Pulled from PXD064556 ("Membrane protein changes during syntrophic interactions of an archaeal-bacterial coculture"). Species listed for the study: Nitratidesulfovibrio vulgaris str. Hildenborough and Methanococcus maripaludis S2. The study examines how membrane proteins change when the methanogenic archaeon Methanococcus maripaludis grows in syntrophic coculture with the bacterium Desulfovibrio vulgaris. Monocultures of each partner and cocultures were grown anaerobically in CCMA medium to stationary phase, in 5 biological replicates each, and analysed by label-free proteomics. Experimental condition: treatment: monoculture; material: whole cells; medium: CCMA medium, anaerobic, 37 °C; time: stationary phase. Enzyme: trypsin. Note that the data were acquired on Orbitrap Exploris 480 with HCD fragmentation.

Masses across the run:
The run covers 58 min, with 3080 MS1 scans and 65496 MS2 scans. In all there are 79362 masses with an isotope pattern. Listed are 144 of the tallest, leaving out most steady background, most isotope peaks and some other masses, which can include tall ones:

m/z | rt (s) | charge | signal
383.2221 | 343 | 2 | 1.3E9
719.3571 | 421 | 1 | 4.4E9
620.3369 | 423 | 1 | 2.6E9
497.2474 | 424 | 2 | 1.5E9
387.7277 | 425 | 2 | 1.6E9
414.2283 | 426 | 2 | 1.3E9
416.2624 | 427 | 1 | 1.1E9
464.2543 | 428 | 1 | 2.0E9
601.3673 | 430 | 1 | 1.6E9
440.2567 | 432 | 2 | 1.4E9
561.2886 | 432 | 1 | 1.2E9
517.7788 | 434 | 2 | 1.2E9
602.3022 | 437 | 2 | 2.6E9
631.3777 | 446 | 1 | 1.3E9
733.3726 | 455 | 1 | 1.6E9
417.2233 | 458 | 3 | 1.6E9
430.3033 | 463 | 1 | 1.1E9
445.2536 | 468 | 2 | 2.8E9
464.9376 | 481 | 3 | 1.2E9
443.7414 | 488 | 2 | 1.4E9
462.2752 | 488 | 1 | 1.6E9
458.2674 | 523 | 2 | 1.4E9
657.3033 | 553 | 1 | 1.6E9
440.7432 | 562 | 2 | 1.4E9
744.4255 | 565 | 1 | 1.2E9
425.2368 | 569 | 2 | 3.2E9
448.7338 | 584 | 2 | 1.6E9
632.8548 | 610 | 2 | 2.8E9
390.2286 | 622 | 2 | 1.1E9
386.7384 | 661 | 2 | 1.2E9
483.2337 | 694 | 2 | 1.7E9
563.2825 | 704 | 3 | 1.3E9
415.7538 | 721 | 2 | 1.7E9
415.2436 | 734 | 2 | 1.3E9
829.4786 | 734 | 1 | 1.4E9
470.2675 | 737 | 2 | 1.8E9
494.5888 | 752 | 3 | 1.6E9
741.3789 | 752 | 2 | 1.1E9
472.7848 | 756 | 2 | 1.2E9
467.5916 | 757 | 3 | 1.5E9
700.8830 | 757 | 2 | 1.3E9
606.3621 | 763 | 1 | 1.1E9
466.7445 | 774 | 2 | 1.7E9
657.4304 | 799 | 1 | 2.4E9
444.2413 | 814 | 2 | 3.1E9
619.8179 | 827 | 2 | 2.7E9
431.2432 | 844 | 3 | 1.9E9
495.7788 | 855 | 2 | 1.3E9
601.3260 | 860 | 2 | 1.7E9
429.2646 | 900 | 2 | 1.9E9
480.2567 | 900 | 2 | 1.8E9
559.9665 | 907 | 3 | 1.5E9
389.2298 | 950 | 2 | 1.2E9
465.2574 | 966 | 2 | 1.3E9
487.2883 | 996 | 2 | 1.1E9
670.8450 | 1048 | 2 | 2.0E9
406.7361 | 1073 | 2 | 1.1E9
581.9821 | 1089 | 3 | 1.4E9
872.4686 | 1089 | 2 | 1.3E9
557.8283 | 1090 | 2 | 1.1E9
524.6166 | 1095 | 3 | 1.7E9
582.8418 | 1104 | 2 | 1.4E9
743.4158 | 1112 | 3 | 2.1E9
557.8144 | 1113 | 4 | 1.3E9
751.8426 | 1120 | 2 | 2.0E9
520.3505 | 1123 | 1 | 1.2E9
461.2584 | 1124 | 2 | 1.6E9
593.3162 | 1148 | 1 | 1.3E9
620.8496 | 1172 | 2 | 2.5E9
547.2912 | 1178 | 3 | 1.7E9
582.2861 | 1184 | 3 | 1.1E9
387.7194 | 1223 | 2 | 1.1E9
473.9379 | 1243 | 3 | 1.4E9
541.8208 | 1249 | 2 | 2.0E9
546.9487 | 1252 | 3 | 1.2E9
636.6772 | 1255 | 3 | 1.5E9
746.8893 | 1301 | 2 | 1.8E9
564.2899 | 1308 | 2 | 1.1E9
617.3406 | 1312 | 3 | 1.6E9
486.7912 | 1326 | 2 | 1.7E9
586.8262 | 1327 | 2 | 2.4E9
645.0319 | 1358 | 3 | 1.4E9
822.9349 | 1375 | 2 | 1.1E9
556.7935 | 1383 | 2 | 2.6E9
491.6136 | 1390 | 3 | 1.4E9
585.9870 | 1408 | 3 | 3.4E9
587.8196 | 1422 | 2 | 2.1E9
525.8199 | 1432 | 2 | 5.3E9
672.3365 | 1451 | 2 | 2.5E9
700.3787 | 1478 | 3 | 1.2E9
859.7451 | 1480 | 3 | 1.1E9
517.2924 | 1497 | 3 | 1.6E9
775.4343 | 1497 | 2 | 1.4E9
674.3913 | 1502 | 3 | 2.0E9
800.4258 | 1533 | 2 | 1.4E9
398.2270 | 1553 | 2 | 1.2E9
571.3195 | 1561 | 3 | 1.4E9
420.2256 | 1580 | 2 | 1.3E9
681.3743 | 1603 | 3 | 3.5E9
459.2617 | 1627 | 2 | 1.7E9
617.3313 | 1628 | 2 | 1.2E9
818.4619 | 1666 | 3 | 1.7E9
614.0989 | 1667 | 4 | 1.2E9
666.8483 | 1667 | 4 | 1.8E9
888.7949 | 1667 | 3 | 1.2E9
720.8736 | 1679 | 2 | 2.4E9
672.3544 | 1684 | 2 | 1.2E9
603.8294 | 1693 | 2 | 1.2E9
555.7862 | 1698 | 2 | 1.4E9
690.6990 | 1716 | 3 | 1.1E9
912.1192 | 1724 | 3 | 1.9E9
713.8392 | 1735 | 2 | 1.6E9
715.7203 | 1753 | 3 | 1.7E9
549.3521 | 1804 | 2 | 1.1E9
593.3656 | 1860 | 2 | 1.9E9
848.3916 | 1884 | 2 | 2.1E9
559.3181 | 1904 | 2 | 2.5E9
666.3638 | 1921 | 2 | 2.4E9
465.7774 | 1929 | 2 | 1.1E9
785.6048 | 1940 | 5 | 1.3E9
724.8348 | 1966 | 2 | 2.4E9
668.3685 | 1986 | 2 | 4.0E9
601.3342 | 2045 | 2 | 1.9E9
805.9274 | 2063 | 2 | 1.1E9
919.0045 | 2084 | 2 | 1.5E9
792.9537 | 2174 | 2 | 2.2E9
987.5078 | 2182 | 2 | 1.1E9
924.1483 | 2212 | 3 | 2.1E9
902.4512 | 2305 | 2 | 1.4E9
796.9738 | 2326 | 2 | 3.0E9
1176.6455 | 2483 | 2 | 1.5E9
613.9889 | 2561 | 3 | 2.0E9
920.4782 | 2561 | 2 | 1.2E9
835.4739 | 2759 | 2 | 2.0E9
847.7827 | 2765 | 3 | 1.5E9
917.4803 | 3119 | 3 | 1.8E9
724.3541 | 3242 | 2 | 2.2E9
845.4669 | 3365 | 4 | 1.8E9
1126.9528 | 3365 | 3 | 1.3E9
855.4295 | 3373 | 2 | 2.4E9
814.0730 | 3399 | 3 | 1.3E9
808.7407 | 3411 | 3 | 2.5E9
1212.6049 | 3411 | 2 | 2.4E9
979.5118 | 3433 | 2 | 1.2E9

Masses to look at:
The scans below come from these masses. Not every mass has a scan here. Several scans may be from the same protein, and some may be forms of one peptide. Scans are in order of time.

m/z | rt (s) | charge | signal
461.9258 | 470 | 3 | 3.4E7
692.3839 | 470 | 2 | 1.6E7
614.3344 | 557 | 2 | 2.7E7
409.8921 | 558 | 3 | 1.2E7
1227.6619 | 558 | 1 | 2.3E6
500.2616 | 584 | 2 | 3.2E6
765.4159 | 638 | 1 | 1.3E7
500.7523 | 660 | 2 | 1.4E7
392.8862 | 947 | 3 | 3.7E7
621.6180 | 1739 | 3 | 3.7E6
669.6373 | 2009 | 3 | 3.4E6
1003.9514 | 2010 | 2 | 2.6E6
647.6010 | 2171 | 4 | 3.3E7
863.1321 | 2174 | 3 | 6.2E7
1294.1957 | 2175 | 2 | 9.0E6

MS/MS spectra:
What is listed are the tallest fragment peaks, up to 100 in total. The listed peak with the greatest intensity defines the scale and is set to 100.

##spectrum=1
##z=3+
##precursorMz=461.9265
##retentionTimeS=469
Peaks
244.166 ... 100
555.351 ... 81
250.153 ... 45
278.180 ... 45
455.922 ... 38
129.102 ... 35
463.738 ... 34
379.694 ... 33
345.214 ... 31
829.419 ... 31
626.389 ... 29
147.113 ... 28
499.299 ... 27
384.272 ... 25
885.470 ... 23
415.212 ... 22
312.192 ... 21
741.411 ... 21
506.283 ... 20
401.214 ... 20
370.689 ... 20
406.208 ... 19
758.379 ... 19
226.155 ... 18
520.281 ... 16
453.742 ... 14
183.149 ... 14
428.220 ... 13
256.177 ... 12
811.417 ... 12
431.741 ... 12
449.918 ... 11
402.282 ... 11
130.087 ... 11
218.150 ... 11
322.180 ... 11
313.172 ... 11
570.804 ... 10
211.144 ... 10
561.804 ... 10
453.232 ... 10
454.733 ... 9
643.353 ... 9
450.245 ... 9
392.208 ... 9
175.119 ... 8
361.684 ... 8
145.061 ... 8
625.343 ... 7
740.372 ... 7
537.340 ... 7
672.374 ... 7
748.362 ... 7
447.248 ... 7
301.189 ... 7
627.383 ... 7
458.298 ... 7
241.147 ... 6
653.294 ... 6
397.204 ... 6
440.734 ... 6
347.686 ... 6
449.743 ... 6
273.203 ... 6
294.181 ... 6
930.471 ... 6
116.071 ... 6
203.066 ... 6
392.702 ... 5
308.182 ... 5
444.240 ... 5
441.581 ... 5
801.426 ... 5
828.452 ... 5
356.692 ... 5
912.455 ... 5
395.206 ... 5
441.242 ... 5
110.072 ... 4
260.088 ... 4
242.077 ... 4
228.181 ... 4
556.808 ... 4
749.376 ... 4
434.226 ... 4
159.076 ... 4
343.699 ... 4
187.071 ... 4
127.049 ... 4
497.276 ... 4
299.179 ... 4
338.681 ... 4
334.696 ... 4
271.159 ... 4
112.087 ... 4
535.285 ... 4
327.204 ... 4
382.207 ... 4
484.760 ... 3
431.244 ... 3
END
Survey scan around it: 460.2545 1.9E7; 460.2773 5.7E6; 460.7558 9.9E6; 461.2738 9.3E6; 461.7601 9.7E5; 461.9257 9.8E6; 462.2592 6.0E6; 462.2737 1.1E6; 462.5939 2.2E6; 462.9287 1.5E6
Assigned peaks: 147.113 (y1 +K), 244.166 (y2 +P), 345.214 (y3 +T), 458.298 (y4 +I), 555.351 (y5 +P), 278.180 (y5++), 626.389 (y6 +A), 741.411 (y7 +D), 828.452 (y8 +S), 885.470 (y9 +G), 256.177 (b2 +RV), 384.272 (b3 +K), 499.299 (b4 +N(deam)), 250.153 (b4++), 643.353 (b6 +GS), 322.180 (b6++), 758.379 (b7 +D), 379.694 (b7++), 829.419 (b8 +A), 415.212 (b8++), 463.738 (b9++ +P), 520.281 (b10++ +I), 570.804 (b11++ +T), 129.102 (y1-H2O), 130.087 (y1-NH3), 226.155 (y2-H2O), 327.204 (y3-H2O), 537.340 (y5-H2O), 241.147 (b4-H2O++), 625.343 (b6-H2O), 313.172 (b6-H2O++), 740.372 (b7-H2O), 370.689 (b7-H2O++), 406.208 (b8-H2O++), 454.733 (b9-H2O++), 561.804 (b11-H2O++), 228.181 (a2), 801.426 (a8), 455.922 (parent-H2O+++), 127.049 (int GS-H2O), 145.061 (int GS), 159.076 (int DA-CO), 183.149 (int PI-CO), 187.071 (int DA), 203.066 (int SD), 211.144 (int PI), 242.077 (int N(deam)GS-H2O), 260.088 (int N(deam)GS), 294.181 (int PIT-H2O), 312.192 (int PIT), 112.087 (Imm-R-NH3)
First choice: RVKN(deam)GSDAPITPK, high

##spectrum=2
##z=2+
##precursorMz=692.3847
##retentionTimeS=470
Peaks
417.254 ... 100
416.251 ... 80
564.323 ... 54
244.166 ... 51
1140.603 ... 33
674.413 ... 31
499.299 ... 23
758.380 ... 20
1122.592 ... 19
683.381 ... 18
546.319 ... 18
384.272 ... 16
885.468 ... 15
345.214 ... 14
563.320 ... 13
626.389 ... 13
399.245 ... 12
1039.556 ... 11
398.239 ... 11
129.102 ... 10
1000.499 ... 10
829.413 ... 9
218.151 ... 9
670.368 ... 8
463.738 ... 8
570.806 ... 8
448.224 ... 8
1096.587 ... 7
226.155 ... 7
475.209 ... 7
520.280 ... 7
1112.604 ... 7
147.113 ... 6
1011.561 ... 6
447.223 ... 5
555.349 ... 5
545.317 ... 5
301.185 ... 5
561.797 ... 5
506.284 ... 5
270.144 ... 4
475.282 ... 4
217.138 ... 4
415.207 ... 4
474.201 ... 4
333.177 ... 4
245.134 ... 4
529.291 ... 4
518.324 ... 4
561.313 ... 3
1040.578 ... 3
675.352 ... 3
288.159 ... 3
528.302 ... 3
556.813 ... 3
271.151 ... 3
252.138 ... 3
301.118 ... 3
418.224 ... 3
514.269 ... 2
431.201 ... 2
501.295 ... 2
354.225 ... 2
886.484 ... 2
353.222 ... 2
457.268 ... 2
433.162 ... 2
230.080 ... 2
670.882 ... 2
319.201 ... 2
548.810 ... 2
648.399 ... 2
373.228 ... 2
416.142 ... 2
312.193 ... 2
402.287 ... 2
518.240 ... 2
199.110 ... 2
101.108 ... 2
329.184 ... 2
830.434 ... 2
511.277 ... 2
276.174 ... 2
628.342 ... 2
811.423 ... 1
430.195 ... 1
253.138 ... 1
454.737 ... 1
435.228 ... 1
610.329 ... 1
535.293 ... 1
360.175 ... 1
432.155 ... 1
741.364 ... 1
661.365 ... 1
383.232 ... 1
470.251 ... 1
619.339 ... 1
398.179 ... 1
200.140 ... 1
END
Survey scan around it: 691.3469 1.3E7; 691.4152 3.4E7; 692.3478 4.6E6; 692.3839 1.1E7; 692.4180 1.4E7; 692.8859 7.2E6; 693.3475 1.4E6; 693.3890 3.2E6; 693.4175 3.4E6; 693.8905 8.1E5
Same neutral mass as scan 1, in a different charge state and at about the same time. Shared peaks include that scan's b10++, b11++, y1, y2, y3, y5, y6 and y9.
Assigned peaks: 147.113 (y1 +K), 244.166 (y2 +P), 345.214 (y3 +T), 555.349 (y5 +PI), 626.389 (y6 +A), 885.468 (y9 +GSD), 1000.499 (y10 +N(deam)), 384.272 (b3 +RVK), 499.299 (b4 +N(deam)), 758.380 (b7 +GSD), 829.413 (b8 +A), 463.738 (b9++ +P), 1039.556 (b10 +I), 520.280 (b10++), 1140.603 (b11 +T), 570.806 (b11++), 129.102 (y1-H2O), 226.155 (y2-H2O), 811.423 (y8-NH3), 454.737 (b9-H2O++), 511.277 (b10-H2O++), 1122.592 (b11-H2O), 561.797 (b11-H2O++), 610.329 (b12-H2O++), 1011.561 (a10), 1112.604 (a11), 683.381 (parent-H2O++), 312.193 (int PIT), 383.232 (int APIT), 101.108 (Imm-K)
First choice: RVKN(deam)GSDAPITPK, high

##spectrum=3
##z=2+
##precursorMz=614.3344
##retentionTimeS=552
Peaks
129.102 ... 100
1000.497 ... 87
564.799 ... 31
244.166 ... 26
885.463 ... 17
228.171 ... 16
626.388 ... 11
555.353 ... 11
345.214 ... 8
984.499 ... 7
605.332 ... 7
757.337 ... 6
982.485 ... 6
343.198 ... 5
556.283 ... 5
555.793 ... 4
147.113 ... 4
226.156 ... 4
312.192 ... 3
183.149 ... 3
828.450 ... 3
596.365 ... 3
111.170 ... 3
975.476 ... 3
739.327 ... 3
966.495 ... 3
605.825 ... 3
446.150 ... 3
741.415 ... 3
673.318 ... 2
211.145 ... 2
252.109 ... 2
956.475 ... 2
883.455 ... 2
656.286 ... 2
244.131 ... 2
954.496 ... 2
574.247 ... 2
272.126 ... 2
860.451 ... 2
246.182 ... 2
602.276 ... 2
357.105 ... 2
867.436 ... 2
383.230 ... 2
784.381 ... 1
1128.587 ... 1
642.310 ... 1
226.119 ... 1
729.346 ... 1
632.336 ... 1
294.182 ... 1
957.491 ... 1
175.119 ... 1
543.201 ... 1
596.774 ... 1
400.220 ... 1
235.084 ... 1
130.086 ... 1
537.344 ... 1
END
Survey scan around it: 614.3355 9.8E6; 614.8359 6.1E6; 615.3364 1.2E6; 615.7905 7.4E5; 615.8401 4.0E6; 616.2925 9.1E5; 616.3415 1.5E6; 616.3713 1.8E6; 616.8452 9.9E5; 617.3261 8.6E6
Relative to scan 2, the neutral mass is about 156.10 Da lighter. The peaks in common include scan 2's y1, y2, y3, y5, y6, y9 and y10. Shifted by that mass: that scan's b3 to 228.171 (b2 here), b4 to 343.198 (b3 here), b7 to 602.276 (b6 here), b8 to 673.318 (b7 here), b10 to 883.455 (b9 here).
Assigned peaks: 147.113 (y1 +K), 244.166 (y2 +P), 345.214 (y3 +T), 555.353 (y5 +PI), 626.388 (y6 +A), 741.415 (y7 +D), 828.450 (y8 +S), 885.463 (y9 +G), 1000.497 (y10 +N(deam)), 1128.587 (y11 +K), 564.799 (y11++), 228.171 (b2 +VK), 343.198 (b3 +N(deam)), 400.220 (b4 +G), 602.276 (b6 +SD), 673.318 (b7 +A), 883.455 (b9 +PI), 984.499 (b10 +T), 129.102 (y1-H2O), 130.086 (y1-NH3), 226.156 (y2-H2O), 537.344 (y5-H2O), 982.485 (y10-H2O), 555.793 (y11-H2O++), 556.283 (y11-NH3++), 211.145 (b2-NH3), 656.286 (b7-NH3), 966.495 (b10-H2O), 605.332 (parent-H2O++), 605.825 (parent-NH3++), 244.131 (int KN(deam)), 294.182 (int PIT-H2O), 312.192 (int PIT), 383.230 (int APIT)
First choice: VKN(deam)GSDAPITPK, high

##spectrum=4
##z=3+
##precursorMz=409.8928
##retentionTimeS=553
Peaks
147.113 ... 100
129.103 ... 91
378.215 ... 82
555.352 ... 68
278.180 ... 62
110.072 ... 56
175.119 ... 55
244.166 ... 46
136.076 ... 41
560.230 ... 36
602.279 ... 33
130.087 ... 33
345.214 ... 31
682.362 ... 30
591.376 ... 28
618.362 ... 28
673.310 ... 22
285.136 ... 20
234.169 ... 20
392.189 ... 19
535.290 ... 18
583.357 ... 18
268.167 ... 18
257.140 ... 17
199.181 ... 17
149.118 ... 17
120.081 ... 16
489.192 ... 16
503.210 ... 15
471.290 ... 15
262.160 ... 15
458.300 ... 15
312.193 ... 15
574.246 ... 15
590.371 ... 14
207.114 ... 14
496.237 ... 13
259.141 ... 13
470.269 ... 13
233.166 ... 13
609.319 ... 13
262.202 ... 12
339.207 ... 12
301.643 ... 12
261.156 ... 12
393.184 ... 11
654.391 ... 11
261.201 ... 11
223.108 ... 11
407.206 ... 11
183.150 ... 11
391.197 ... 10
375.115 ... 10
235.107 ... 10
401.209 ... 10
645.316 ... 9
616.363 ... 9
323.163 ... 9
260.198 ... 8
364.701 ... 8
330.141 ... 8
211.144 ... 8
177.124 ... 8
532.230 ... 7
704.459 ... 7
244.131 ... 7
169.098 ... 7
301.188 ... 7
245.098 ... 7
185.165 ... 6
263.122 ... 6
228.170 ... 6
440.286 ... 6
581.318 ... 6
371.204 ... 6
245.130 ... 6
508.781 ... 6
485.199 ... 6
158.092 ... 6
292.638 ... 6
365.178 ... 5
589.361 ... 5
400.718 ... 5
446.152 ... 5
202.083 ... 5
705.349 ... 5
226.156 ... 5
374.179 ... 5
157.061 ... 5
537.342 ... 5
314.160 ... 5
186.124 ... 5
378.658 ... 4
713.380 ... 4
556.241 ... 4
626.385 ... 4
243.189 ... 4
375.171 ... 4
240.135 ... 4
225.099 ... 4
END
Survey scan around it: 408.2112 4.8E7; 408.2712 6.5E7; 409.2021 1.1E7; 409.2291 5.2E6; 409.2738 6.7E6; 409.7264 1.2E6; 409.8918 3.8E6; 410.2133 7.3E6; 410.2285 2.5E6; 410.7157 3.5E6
Same neutral mass as scan 3, at another charge and at about the same time. The peaks in common include that scan's b2, b6, b7, y1, y2, y3, y5 and y6.
Assigned peaks: 147.113 (y1 +K), 244.166 (y2 +P), 345.214 (y3 +T), 458.300 (y4 +I), 555.352 (y5 +P), 278.180 (y5++), 626.385 (y6 +A), 228.170 (b2 +VK), 244.131 (b5++ +N(deam)GS), 602.279 (b6 +D), 301.643 (b6++), 673.310 (b7 +A), 129.103 (y1-H2O), 130.087 (y1-NH3), 226.156 (y2-H2O), 440.286 (y4-H2O), 537.342 (y5-H2O), 211.144 (b2-NH3), 292.638 (b6-H2O++), 312.193 (int PIT), 375.115 (int N(deam)GSD)
First choice: VKN(deam)GSDAPITPK, fairly high

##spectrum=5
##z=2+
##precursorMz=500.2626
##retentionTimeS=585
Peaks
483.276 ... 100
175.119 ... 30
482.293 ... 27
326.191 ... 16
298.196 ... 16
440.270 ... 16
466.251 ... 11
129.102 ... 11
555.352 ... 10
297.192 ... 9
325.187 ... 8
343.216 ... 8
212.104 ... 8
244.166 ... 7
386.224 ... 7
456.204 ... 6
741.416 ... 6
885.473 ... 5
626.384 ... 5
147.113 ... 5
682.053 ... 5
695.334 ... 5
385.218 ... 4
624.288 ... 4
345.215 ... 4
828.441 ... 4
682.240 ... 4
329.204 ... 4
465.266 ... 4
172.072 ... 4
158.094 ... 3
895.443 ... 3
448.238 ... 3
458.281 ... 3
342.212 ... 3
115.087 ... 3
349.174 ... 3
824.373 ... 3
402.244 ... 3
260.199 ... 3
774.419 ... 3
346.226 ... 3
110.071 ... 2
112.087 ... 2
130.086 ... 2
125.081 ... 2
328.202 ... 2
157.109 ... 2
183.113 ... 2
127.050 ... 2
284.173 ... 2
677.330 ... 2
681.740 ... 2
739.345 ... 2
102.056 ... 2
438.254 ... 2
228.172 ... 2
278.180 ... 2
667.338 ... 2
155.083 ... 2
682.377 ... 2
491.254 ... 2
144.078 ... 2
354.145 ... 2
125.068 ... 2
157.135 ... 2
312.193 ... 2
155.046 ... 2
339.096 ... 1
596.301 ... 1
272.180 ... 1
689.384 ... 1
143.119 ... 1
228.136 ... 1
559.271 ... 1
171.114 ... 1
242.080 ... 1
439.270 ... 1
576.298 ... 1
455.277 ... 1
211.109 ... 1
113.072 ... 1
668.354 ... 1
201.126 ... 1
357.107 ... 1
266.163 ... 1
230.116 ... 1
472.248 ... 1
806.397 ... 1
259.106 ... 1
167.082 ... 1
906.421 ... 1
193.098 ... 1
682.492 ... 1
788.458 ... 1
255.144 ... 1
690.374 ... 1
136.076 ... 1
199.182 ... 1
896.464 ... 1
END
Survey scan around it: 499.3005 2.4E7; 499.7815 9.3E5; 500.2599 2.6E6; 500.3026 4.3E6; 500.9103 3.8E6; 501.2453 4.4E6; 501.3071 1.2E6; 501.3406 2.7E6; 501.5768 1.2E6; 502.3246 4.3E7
Against scan 3, the neutral mass is about 228.14 Da lighter. Shared peaks include scan 3's y1, y2, y3, y5, y6, y7, y8 and y9. Shifted by that mass: that scan's b4 to 172.072 (b2 here).
Assigned peaks: 147.113 (y1 +K), 244.166 (y2 +P), 345.215 (y3 +T), 555.352 (y5 +PI), 278.180 (y5++), 626.384 (y6 +A), 741.416 (y7 +D), 828.441 (y8 +S), 885.473 (y9 +G), 172.072 (b2 +NG), 259.106 (b3 +S), 129.102 (y1-H2O), 130.086 (y1-NH3), 155.046 (b2-NH3), 242.080 (b3-NH3), 357.107 (b4-NH3), 144.078 (a2), 491.254 (parent-H2O++)
First choice: NGSDAPITPK, fairly high

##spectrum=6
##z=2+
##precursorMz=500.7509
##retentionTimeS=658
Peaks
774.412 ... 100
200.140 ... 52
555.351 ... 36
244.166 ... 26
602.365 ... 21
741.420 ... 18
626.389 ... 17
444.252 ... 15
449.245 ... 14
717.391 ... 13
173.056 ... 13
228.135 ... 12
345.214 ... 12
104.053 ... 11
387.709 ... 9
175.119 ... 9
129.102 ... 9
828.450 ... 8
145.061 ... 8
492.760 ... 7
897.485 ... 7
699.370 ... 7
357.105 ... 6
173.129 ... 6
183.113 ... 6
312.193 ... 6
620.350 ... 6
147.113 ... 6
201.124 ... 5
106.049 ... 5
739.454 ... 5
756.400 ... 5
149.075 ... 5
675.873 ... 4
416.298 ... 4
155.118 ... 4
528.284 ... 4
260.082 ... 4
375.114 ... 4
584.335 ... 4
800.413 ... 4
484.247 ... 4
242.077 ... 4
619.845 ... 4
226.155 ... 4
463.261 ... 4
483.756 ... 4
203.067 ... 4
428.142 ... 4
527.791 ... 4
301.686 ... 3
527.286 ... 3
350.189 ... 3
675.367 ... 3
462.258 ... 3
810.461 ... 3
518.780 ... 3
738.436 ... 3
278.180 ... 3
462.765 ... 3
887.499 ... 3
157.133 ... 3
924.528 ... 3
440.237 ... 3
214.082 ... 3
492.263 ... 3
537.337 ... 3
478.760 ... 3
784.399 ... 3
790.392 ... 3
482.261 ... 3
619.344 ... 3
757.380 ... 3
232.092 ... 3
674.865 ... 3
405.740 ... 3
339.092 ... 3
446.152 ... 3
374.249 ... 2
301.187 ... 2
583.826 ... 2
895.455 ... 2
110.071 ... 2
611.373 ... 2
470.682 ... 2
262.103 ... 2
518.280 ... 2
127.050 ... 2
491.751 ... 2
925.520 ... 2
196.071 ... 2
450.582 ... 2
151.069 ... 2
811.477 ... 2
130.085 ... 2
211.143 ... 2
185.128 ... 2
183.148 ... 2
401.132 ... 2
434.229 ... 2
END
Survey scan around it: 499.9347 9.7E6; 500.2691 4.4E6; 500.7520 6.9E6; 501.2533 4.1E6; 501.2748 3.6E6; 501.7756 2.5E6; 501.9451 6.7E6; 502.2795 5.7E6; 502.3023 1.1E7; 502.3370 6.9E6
Compared with scan 5, the neutral mass is about 0.98 Da heavier. Shared peaks include that scan's y1, y2, y3, y5, y5++, y6, y7 and y8.
Assigned peaks: 147.113 (y1 +K), 244.166 (y2 +P), 345.214 (y3 +T), 555.351 (y5 +PI), 278.180 (y5++), 626.389 (y6 +A), 741.420 (y7 +D), 828.450 (y8 +S), 173.056 (b2 +N(deam)G), 375.114 (b4 +SD), 446.152 (b5 +A), 129.102 (y1-H2O), 130.085 (y1-NH3), 226.155 (y2-H2O), 537.337 (y5-H2O), 434.229 (y9-H2O++), 242.077 (b3-H2O), 357.105 (b4-H2O), 428.142 (b5-H2O), 145.061 (a2), 232.092 (a3), 491.751 (parent-H2O++), 312.193 (int PIT)
First choice: N(deam)GSDAPITPK, high

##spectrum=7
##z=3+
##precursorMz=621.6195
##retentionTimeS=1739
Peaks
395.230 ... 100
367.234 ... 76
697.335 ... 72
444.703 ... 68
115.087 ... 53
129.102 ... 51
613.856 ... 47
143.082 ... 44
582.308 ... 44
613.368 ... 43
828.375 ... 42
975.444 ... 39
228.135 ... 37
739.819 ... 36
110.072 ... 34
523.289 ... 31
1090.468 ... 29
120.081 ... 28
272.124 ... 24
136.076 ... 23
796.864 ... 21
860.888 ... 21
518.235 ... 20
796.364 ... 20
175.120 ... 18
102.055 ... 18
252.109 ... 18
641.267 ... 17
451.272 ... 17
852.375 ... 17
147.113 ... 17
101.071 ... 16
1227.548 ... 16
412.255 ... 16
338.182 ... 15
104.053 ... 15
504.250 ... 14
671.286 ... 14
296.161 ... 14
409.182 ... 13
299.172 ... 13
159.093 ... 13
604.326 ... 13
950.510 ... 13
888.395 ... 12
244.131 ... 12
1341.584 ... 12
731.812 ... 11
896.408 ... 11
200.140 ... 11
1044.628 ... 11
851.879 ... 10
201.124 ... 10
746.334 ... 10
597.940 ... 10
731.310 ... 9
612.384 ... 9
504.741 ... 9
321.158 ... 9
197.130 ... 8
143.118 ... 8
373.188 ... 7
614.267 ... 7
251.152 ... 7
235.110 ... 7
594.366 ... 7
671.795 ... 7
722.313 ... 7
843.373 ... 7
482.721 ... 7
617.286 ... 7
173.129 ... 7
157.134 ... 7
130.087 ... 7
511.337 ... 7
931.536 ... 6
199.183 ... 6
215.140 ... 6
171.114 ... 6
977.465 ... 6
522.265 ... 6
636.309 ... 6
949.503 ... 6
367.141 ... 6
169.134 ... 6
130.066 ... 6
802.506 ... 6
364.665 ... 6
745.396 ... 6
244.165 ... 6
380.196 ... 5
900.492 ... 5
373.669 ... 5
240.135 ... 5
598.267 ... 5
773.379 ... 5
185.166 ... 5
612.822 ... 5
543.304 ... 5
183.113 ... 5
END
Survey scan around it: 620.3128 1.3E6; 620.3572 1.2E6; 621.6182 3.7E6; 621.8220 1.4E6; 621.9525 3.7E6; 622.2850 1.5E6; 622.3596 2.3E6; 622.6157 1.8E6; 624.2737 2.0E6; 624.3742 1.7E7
Assigned peaks: 175.120 (y1 +R), 338.182 (y2 +Y), 451.272 (y3 +I), 582.308 (y4 +M), 697.335 (y5 +D), 828.375 (y6 +M), 975.444 (y7 +F), 1090.468 (y8 +D), 1227.548 (y9 +H), 614.267 (y9++), 1341.584 (y10 +N), 671.286 (y10++), 739.819 (y11++ +H), 796.364 (y12++ +L), 860.888 (y13++ +E), 896.408 (y14++ +A), 597.940 (y14+++), 143.082 (b2 +AA), 272.124 (b3 +E), 522.265 (b5 +LH), 636.309 (b6 +N), 773.379 (b7 +H), 888.395 (b8 +D), 444.703 (b8++), 518.235 (b9++ +F), 641.267 (b11++ +MD), 321.158 (y2-NH3), 731.310 (y11-NH3++), 851.879 (y13-H2O++), 852.375 (y13-NH3++), 504.250 (b5-H2O), 115.087 (a2), 244.131 (a3), 251.152 (int LH), 252.109 (int HN), 380.196 (int ELH), 102.055 (Imm-E), 104.053 (Imm-M), 110.072 (Imm-H), 120.081 (Imm-F), 136.076 (Imm-Y), 731.812 (y11-NH3++ iso1), 796.864 (y12++ iso1)
First choice: AAELHNHDFMDMIYR, high

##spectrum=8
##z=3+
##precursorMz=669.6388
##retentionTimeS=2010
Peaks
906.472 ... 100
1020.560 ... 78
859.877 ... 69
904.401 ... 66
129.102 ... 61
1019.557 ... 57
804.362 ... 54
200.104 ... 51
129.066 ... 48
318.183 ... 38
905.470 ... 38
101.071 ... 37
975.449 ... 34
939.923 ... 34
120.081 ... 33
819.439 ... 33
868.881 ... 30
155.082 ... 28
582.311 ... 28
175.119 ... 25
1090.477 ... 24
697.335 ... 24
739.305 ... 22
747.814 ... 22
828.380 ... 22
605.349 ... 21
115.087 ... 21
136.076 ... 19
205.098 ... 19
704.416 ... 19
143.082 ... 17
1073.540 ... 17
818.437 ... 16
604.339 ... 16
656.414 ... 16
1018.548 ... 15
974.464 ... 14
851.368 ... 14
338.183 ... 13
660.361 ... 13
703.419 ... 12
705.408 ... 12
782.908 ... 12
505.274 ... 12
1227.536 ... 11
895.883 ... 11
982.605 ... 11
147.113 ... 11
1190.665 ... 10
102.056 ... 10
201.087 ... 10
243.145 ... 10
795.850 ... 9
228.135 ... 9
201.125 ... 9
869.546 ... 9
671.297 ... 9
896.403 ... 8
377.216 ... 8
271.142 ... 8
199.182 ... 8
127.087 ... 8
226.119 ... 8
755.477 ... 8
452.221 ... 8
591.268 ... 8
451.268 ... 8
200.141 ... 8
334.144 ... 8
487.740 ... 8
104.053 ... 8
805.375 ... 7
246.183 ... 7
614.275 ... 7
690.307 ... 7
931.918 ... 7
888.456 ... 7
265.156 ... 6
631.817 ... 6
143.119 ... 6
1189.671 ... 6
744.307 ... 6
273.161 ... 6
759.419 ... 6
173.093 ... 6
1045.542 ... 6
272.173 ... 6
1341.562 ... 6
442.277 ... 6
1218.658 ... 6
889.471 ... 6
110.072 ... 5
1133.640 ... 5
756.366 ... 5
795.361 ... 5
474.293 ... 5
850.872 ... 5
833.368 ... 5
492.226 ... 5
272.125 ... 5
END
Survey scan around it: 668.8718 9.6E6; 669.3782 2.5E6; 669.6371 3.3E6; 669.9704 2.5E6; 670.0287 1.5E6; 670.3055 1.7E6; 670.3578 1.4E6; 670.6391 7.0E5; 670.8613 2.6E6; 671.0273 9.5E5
Compared with scan 7, this peptide measures about 144.06 Da heavier. Recurring here: scan 7's y5, y6, y7, y8, y9, y9++, y10 and y10++.
Assigned peaks: 175.119 (y1 +R), 338.183 (y2 +Y), 451.268 (y3 +I), 582.311 (y4 +M), 697.335 (y5 +D), 828.380 (y6 +M), 975.449 (y7 +F), 1090.477 (y8 +D), 1227.536 (y9 +H), 614.275 (y9++), 1341.562 (y10 +N), 671.297 (y10++), 747.814 (y11++ +H(ox)), 804.362 (y12++ +L), 868.881 (y13++ +E), 904.401 (y14++ +A), 939.923 (y15++ +A), 129.066 (b2 +GA), 200.104 (b3 +A), 271.142 (b4 +A), 739.305 (y11-NH3++), 795.361 (y12-H2O++), 795.850 (y12-NH3++), 859.877 (y13-H2O++), 895.883 (y14-NH3++), 101.071 (a2), 243.145 (a4), 115.087 (int AA-CO), 143.082 (int AA), 173.093 (int AE-CO), 201.087 (int AE), 272.125 (int AAE), 102.056 (Imm-E), 104.053 (Imm-M), 110.072 (Imm-H), 120.081 (Imm-F), 136.076 (Imm-Y)
First choice: GAAAELH(ox)NHDFMDMIYR, high
Probable co-eluting peptide: FGILSDVVQTTR, 2+, precursor 668.37. Ions: 205.098 (b2), 318.183 (b3), 377.216 (y3), 505.274 (y4), 818.437 (y7), 905.470 (y8)

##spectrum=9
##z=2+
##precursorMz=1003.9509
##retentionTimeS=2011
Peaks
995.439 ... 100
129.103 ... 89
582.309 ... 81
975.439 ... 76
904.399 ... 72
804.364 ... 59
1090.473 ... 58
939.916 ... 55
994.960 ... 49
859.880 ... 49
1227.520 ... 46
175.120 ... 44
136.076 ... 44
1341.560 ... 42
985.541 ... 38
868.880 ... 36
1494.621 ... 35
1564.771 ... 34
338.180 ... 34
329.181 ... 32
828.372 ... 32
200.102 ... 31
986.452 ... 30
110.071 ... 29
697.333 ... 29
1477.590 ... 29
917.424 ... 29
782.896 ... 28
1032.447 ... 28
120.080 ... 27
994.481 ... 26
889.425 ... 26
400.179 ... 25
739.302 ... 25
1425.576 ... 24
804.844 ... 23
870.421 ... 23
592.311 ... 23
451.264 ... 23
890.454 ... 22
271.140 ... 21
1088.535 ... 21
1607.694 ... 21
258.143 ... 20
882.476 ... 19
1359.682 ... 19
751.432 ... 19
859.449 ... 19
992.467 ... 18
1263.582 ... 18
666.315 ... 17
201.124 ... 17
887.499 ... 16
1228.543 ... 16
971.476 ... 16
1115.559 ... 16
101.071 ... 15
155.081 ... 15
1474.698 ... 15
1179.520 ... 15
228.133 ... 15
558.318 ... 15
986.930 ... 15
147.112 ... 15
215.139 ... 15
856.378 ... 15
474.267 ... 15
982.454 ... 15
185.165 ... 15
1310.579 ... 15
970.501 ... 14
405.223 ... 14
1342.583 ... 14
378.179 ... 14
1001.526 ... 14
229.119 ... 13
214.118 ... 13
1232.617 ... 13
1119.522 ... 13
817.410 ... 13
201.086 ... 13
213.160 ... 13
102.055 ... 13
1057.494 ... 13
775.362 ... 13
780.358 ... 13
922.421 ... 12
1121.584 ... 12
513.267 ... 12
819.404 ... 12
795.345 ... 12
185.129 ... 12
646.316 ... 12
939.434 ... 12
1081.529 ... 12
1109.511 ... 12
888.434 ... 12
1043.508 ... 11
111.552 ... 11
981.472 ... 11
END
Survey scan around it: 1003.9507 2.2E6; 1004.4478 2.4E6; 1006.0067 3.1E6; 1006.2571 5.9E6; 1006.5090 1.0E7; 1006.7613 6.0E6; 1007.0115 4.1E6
Same neutral mass as scan 8, in a different charge state and at about the same time. Recurring here: that scan's y7, y8, y9, y10, y12++, y13++, y14++ and y15++.
Assigned peaks: 175.120 (y1 +R), 338.180 (y2 +Y), 451.264 (y3 +I), 582.309 (y4 +M), 697.333 (y5 +D), 828.372 (y6 +M), 975.439 (y7 +F), 1090.473 (y8 +D), 1227.520 (y9 +H), 1341.560 (y10 +N), 1494.621 (y11 +H(ox)), 1607.694 (y12 +L), 804.364 (y12++), 868.880 (y13++ +E), 904.399 (y14++ +A), 939.916 (y15++ +A), 200.102 (b3 +GAA), 271.140 (b4 +A), 400.179 (b5 +E), 513.267 (b6 +L), 666.315 (b7 +H(ox)), 780.358 (b8 +N), 917.424 (b9 +H), 1032.447 (b10 +D), 1179.520 (b11 +F), 1310.579 (b12 +M), 1425.576 (b13 +D), 1477.590 (y11-NH3), 739.302 (y11-NH3++), 795.345 (y12-H2O++), 859.880 (y13-H2O++), 101.071 (a2), 889.425 (a9), 994.960 (parent-H2O++), 995.439 (parent-NH3++), 201.086 (int AE), 214.118 (int AAA), 102.055 (Imm-E), 110.071 (Imm-H), 120.080 (Imm-F), 136.076 (Imm-Y)
First choice: GAAAELH(ox)NHDFMDMIYR, high

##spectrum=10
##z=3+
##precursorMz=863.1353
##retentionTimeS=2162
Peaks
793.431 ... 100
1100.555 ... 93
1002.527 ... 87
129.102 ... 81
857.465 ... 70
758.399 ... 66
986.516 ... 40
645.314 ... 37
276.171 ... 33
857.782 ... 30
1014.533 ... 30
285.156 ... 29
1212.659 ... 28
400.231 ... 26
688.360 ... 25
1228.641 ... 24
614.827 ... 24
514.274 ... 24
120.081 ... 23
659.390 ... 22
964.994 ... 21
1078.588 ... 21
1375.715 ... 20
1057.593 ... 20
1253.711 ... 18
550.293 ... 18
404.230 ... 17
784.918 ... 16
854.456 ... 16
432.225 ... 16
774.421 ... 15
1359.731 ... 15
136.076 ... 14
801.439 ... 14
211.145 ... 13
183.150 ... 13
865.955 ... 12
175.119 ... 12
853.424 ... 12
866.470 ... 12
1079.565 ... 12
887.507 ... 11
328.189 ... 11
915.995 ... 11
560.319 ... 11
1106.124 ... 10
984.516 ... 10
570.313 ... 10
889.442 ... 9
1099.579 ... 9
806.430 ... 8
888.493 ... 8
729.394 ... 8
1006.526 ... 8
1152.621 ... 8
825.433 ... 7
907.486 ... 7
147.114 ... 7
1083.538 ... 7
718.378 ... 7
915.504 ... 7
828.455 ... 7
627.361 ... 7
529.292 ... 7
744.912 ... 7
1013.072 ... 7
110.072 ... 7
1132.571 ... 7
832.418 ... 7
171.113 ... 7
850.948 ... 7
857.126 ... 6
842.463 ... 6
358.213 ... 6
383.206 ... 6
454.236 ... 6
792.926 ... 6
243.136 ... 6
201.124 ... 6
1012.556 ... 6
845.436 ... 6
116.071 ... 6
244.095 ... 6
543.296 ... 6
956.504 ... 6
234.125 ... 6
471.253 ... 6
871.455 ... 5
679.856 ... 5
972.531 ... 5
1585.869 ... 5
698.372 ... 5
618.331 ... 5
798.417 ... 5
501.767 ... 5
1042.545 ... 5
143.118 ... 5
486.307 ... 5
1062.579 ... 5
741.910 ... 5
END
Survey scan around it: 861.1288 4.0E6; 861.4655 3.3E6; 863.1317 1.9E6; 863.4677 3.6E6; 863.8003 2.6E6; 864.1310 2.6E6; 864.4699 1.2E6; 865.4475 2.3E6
Assigned peaks: 175.119 (y1 +R), 400.231 (y3 +PQ), 514.274 (y4 +N), 645.314 (y5 +M), 758.399 (y6 +I), 857.465 (y7 +V), 986.516 (y8 +E), 1100.555 (y9 +N), 1228.641 (y10 +K), 614.827 (y10++), 1375.715 (y11 +F), 688.360 (y11++), 744.912 (y12++ +I), 1585.869 (y13 +P), 793.431 (y13++), 850.948 (y14++ +D), 907.486 (y15++ +L), 964.994 (y16++ +D), 1014.533 (y17++ +V), 1078.588 (y18++ +K), 806.430 (y20+++ +NF), 825.433 (y21+++ +G), 171.113 (b2 +IG), 285.156 (b3 +N), 432.225 (b4 +F), 560.319 (b5 +K), 659.390 (b6 +V), 774.421 (b7 +D), 887.507 (b8 +L), 1002.527 (b9 +D), 501.767 (b9++), 1099.579 (b10 +P), 550.293 (b10++), 1212.659 (b11 +I), 1359.731 (b12 +F), 801.439 (b14++ +KN), 865.955 (b15++ +E), 383.206 (y3-NH3), 784.918 (y13-NH3++), 543.296 (b5-NH3), 984.516 (b9-H2O), 792.926 (b14-NH3++), 143.118 (a2), 404.230 (a4), 857.126 (parent-H2O+++), 183.150 (int PI-CO), 211.145 (int PI), 244.095 (int NE), 276.171 (int FK), 328.189 (int VDL), 358.213 (int PIF), 486.307 (int PIFK), 729.394 (int PIFKNE), 120.081 (Imm-F)
First choice: IGNFKVDLDPIFKNEVIMNPQR, high

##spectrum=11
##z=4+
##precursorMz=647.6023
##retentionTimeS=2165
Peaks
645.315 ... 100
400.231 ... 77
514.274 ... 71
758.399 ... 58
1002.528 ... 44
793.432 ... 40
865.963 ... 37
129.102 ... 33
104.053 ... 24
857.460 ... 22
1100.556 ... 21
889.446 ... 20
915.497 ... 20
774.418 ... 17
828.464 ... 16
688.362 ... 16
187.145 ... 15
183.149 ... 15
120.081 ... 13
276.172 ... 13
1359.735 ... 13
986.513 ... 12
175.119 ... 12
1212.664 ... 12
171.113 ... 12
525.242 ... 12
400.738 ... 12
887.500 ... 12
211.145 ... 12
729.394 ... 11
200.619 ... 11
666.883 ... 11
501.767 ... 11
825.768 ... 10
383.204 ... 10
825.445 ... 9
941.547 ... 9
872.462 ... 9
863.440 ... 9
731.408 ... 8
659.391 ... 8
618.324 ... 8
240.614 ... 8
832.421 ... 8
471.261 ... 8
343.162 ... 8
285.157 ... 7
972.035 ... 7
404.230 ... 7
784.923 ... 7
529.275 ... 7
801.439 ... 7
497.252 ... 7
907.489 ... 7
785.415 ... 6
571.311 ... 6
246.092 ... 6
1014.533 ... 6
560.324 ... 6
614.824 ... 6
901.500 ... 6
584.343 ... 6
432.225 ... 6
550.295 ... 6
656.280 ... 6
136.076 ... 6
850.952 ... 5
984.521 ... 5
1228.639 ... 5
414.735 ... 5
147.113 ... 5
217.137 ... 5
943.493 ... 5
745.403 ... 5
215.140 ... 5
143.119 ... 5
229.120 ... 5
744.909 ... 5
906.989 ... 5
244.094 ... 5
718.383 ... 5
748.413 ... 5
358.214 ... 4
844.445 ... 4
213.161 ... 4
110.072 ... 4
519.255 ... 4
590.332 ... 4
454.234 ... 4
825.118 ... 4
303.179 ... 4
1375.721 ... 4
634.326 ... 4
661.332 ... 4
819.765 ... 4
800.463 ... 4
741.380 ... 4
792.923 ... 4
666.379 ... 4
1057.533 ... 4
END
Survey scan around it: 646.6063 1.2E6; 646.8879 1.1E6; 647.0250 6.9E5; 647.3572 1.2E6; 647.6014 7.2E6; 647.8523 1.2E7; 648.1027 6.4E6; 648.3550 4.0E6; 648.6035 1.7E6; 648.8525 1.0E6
The same neutral mass as scan 10, at another charge and at about the same time. Shared peaks include that scan's y11, y11++, y12++, y13++, y14++, y15++, y17++ and y21+++.
Assigned peaks: 175.119 (y1 +R), 303.179 (y2 +Q), 400.231 (y3 +P), 200.619 (y3++), 514.274 (y4 +N), 645.315 (y5 +M), 758.399 (y6 +I), 857.460 (y7 +V), 986.513 (y8 +E), 1100.556 (y9 +N), 1228.639 (y10 +K), 614.824 (y10++), 1375.721 (y11 +F), 688.362 (y11++), 744.909 (y12++ +I), 793.432 (y13++ +P), 850.952 (y14++ +D), 907.489 (y15++ +L), 1014.533 (y17++ +VD), 825.445 (y21+++), 171.113 (b2 +IG), 285.157 (b3 +N), 432.225 (b4 +F), 560.324 (b5 +K), 659.391 (b6 +V), 774.418 (b7 +D), 887.500 (b8 +L), 1002.528 (b9 +D), 501.767 (b9++), 550.295 (b10++ +P), 1212.664 (b11 +I), 1359.735 (b12 +F), 801.439 (b14++ +KN), 865.963 (b15++ +E), 915.497 (b16++ +V), 972.035 (b17++ +I), 383.204 (y3-NH3), 497.252 (y4-NH3), 741.380 (y6-NH3), 784.923 (y13-NH3++), 984.521 (b9-H2O), 792.923 (b14-NH3++), 906.989 (b16-NH3++), 143.119 (a2), 404.230 (a4), 183.149 (int PI-CO), 211.145 (int PI), 213.161 (int VI), 229.120 (int DL), 244.094 (int NE), 246.092 (int MN), 276.172 (int FK), 343.162 (int NEV), 358.214 (int PIF), 471.261 (int KNEV), 519.255 (int FKNE), 729.394 (int PIFKNE), 104.053 (Imm-M), 120.081 (Imm-F)
First choice: IGNFKVDLDPIFKNEVIMNPQR, high

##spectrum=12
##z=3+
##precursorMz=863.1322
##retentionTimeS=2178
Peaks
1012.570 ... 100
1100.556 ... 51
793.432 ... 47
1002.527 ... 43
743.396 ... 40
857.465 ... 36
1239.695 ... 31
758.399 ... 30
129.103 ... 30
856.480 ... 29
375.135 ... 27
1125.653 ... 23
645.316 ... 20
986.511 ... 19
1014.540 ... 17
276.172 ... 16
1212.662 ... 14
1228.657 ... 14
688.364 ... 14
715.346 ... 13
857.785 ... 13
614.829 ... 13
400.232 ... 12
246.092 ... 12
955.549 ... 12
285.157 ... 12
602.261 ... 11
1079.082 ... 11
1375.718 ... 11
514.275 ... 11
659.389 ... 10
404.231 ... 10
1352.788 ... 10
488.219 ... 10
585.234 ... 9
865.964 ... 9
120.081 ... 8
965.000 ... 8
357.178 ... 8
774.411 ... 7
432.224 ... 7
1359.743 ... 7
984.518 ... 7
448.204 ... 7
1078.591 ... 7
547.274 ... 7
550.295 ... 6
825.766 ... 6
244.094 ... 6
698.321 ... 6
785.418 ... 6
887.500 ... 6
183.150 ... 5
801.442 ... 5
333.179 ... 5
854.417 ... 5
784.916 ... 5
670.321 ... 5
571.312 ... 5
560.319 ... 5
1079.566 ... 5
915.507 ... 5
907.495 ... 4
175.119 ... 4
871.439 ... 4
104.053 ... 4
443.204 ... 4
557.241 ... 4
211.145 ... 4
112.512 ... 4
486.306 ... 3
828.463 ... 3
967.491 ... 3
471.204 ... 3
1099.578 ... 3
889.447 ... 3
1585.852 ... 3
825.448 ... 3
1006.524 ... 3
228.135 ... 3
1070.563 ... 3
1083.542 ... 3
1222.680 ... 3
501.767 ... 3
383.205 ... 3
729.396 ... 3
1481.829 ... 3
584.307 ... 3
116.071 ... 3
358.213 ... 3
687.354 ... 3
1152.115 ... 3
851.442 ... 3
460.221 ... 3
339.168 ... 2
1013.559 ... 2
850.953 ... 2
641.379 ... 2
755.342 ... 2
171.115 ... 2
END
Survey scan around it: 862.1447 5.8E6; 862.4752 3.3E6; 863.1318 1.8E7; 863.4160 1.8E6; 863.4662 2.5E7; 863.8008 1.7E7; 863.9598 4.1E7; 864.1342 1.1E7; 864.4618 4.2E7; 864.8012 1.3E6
The same neutral mass as scan 11, at another charge and at about the same time. Recurring here: that scan's y10, y10++, y11, y11++, y13++, y14++, y15++ and y17++.
Assigned peaks: 175.119 (y1 +R), 400.232 (y3 +PQ), 514.275 (y4 +N), 645.316 (y5 +M), 758.399 (y6 +I), 857.465 (y7 +V), 986.511 (y8 +E), 1100.556 (y9 +N), 1228.657 (y10 +K), 614.829 (y10++), 1375.718 (y11 +F), 688.364 (y11++), 1585.852 (y13 +PI), 793.432 (y13++), 850.953 (y14++ +D), 907.495 (y15++ +L), 965.000 (y16++ +D), 1014.540 (y17++ +V), 1078.591 (y18++ +K), 1152.115 (y19++ +F), 171.115 (b2 +IG), 285.157 (b3 +N), 432.224 (b4 +F), 560.319 (b5 +K), 659.389 (b6 +V), 774.411 (b7 +D), 887.500 (b8 +L), 1002.527 (b9 +D), 501.767 (b9++), 1099.578 (b10 +P), 550.295 (b10++), 1212.662 (b11 +I), 1359.743 (b12 +F), 801.442 (b14++ +KN), 865.964 (b15++ +E), 915.507 (b16++ +V), 383.205 (y3-NH3), 1083.542 (y9-NH3), 784.916 (y13-NH3++), 641.379 (b6-H2O), 984.518 (b9-H2O), 404.231 (a4), 183.150 (int PI-CO), 211.145 (int PI), 244.094 (int NE), 276.172 (int FK), 358.213 (int PIF), 471.204 (int MNPQ), 486.306 (int PIFK), 729.396 (int PIFKNE), 104.053 (Imm-M), 120.081 (Imm-F), 785.418 (y13-NH3++ iso1)
First choice: IGNFKVDLDPIFKNEVIMNPQR, high
Probable co-eluting peptide: MNELNIGVLPVVDGEK, 2+, precursor 863.96. Ions: 246.092 (b2), 333.179 (y3), 375.135 (b3), 448.204 (y4), 488.219 (b4), 547.274 (y5), 602.261 (b5), 715.346 (b6), 743.396 (y7), 856.480 (y8), 871.439 (b8), 955.549 (y9), 1012.570 (y10), 1125.653 (y11), 1239.695 (y12), 1352.788 (y13), 1481.829 (y14)

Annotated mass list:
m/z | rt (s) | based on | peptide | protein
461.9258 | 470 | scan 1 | RVKN(deam)GSDAPITPK | DUF2193 domain-containing protein (Q6LYM9)
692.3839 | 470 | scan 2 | RVKN(deam)GSDAPITPK | DUF2193 domain-containing protein (Q6LYM9)
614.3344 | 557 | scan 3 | VKN(deam)GSDAPITPK | DUF2193 domain-containing protein (Q6LYM9)
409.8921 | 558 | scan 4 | VKN(deam)GSDAPITPK | DUF2193 domain-containing protein (Q6LYM9)
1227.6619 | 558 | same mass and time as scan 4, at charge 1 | VKN(deam)GSDAPITPK | DUF2193 domain-containing protein (Q6LYM9)
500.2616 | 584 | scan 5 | NGSDAPITPK | DUF2193 domain-containing protein (Q6LYM9)
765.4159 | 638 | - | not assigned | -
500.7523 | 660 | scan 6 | N(deam)GSDAPITPK | DUF2193 domain-containing protein (Q6LYM9)
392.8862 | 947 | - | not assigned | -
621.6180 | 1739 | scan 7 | AAELHNHDFMDMIYR | DUF2193 domain-containing protein (Q6LYM9)
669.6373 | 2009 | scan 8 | GAAAELH(ox)NHDFMDMIYR | DUF2193 domain-containing protein (Q6LYM9)
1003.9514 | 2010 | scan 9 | GAAAELH(ox)NHDFMDMIYR | DUF2193 domain-containing protein (Q6LYM9)
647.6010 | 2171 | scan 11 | IGNFKVDLDPIFKNEVIMNPQR | DUF2193 domain-containing protein (Q6LYM9)
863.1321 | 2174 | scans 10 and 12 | IGNFKVDLDPIFKNEVIMNPQR | DUF2193 domain-containing protein (Q6LYM9)
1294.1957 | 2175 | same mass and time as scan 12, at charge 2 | IGNFKVDLDPIFKNEVIMNPQR | DUF2193 domain-containing protein (Q6LYM9)

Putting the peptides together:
- Scans 1, 2, 3, 4, 5, 6, 7, 8, 9, 10, 11 and 12: 6 peptides of DUF2193 domain-containing protein (MMP0961, Q6LYM9). These scans cover residues 364-380 and 390-424 of its 499 residues.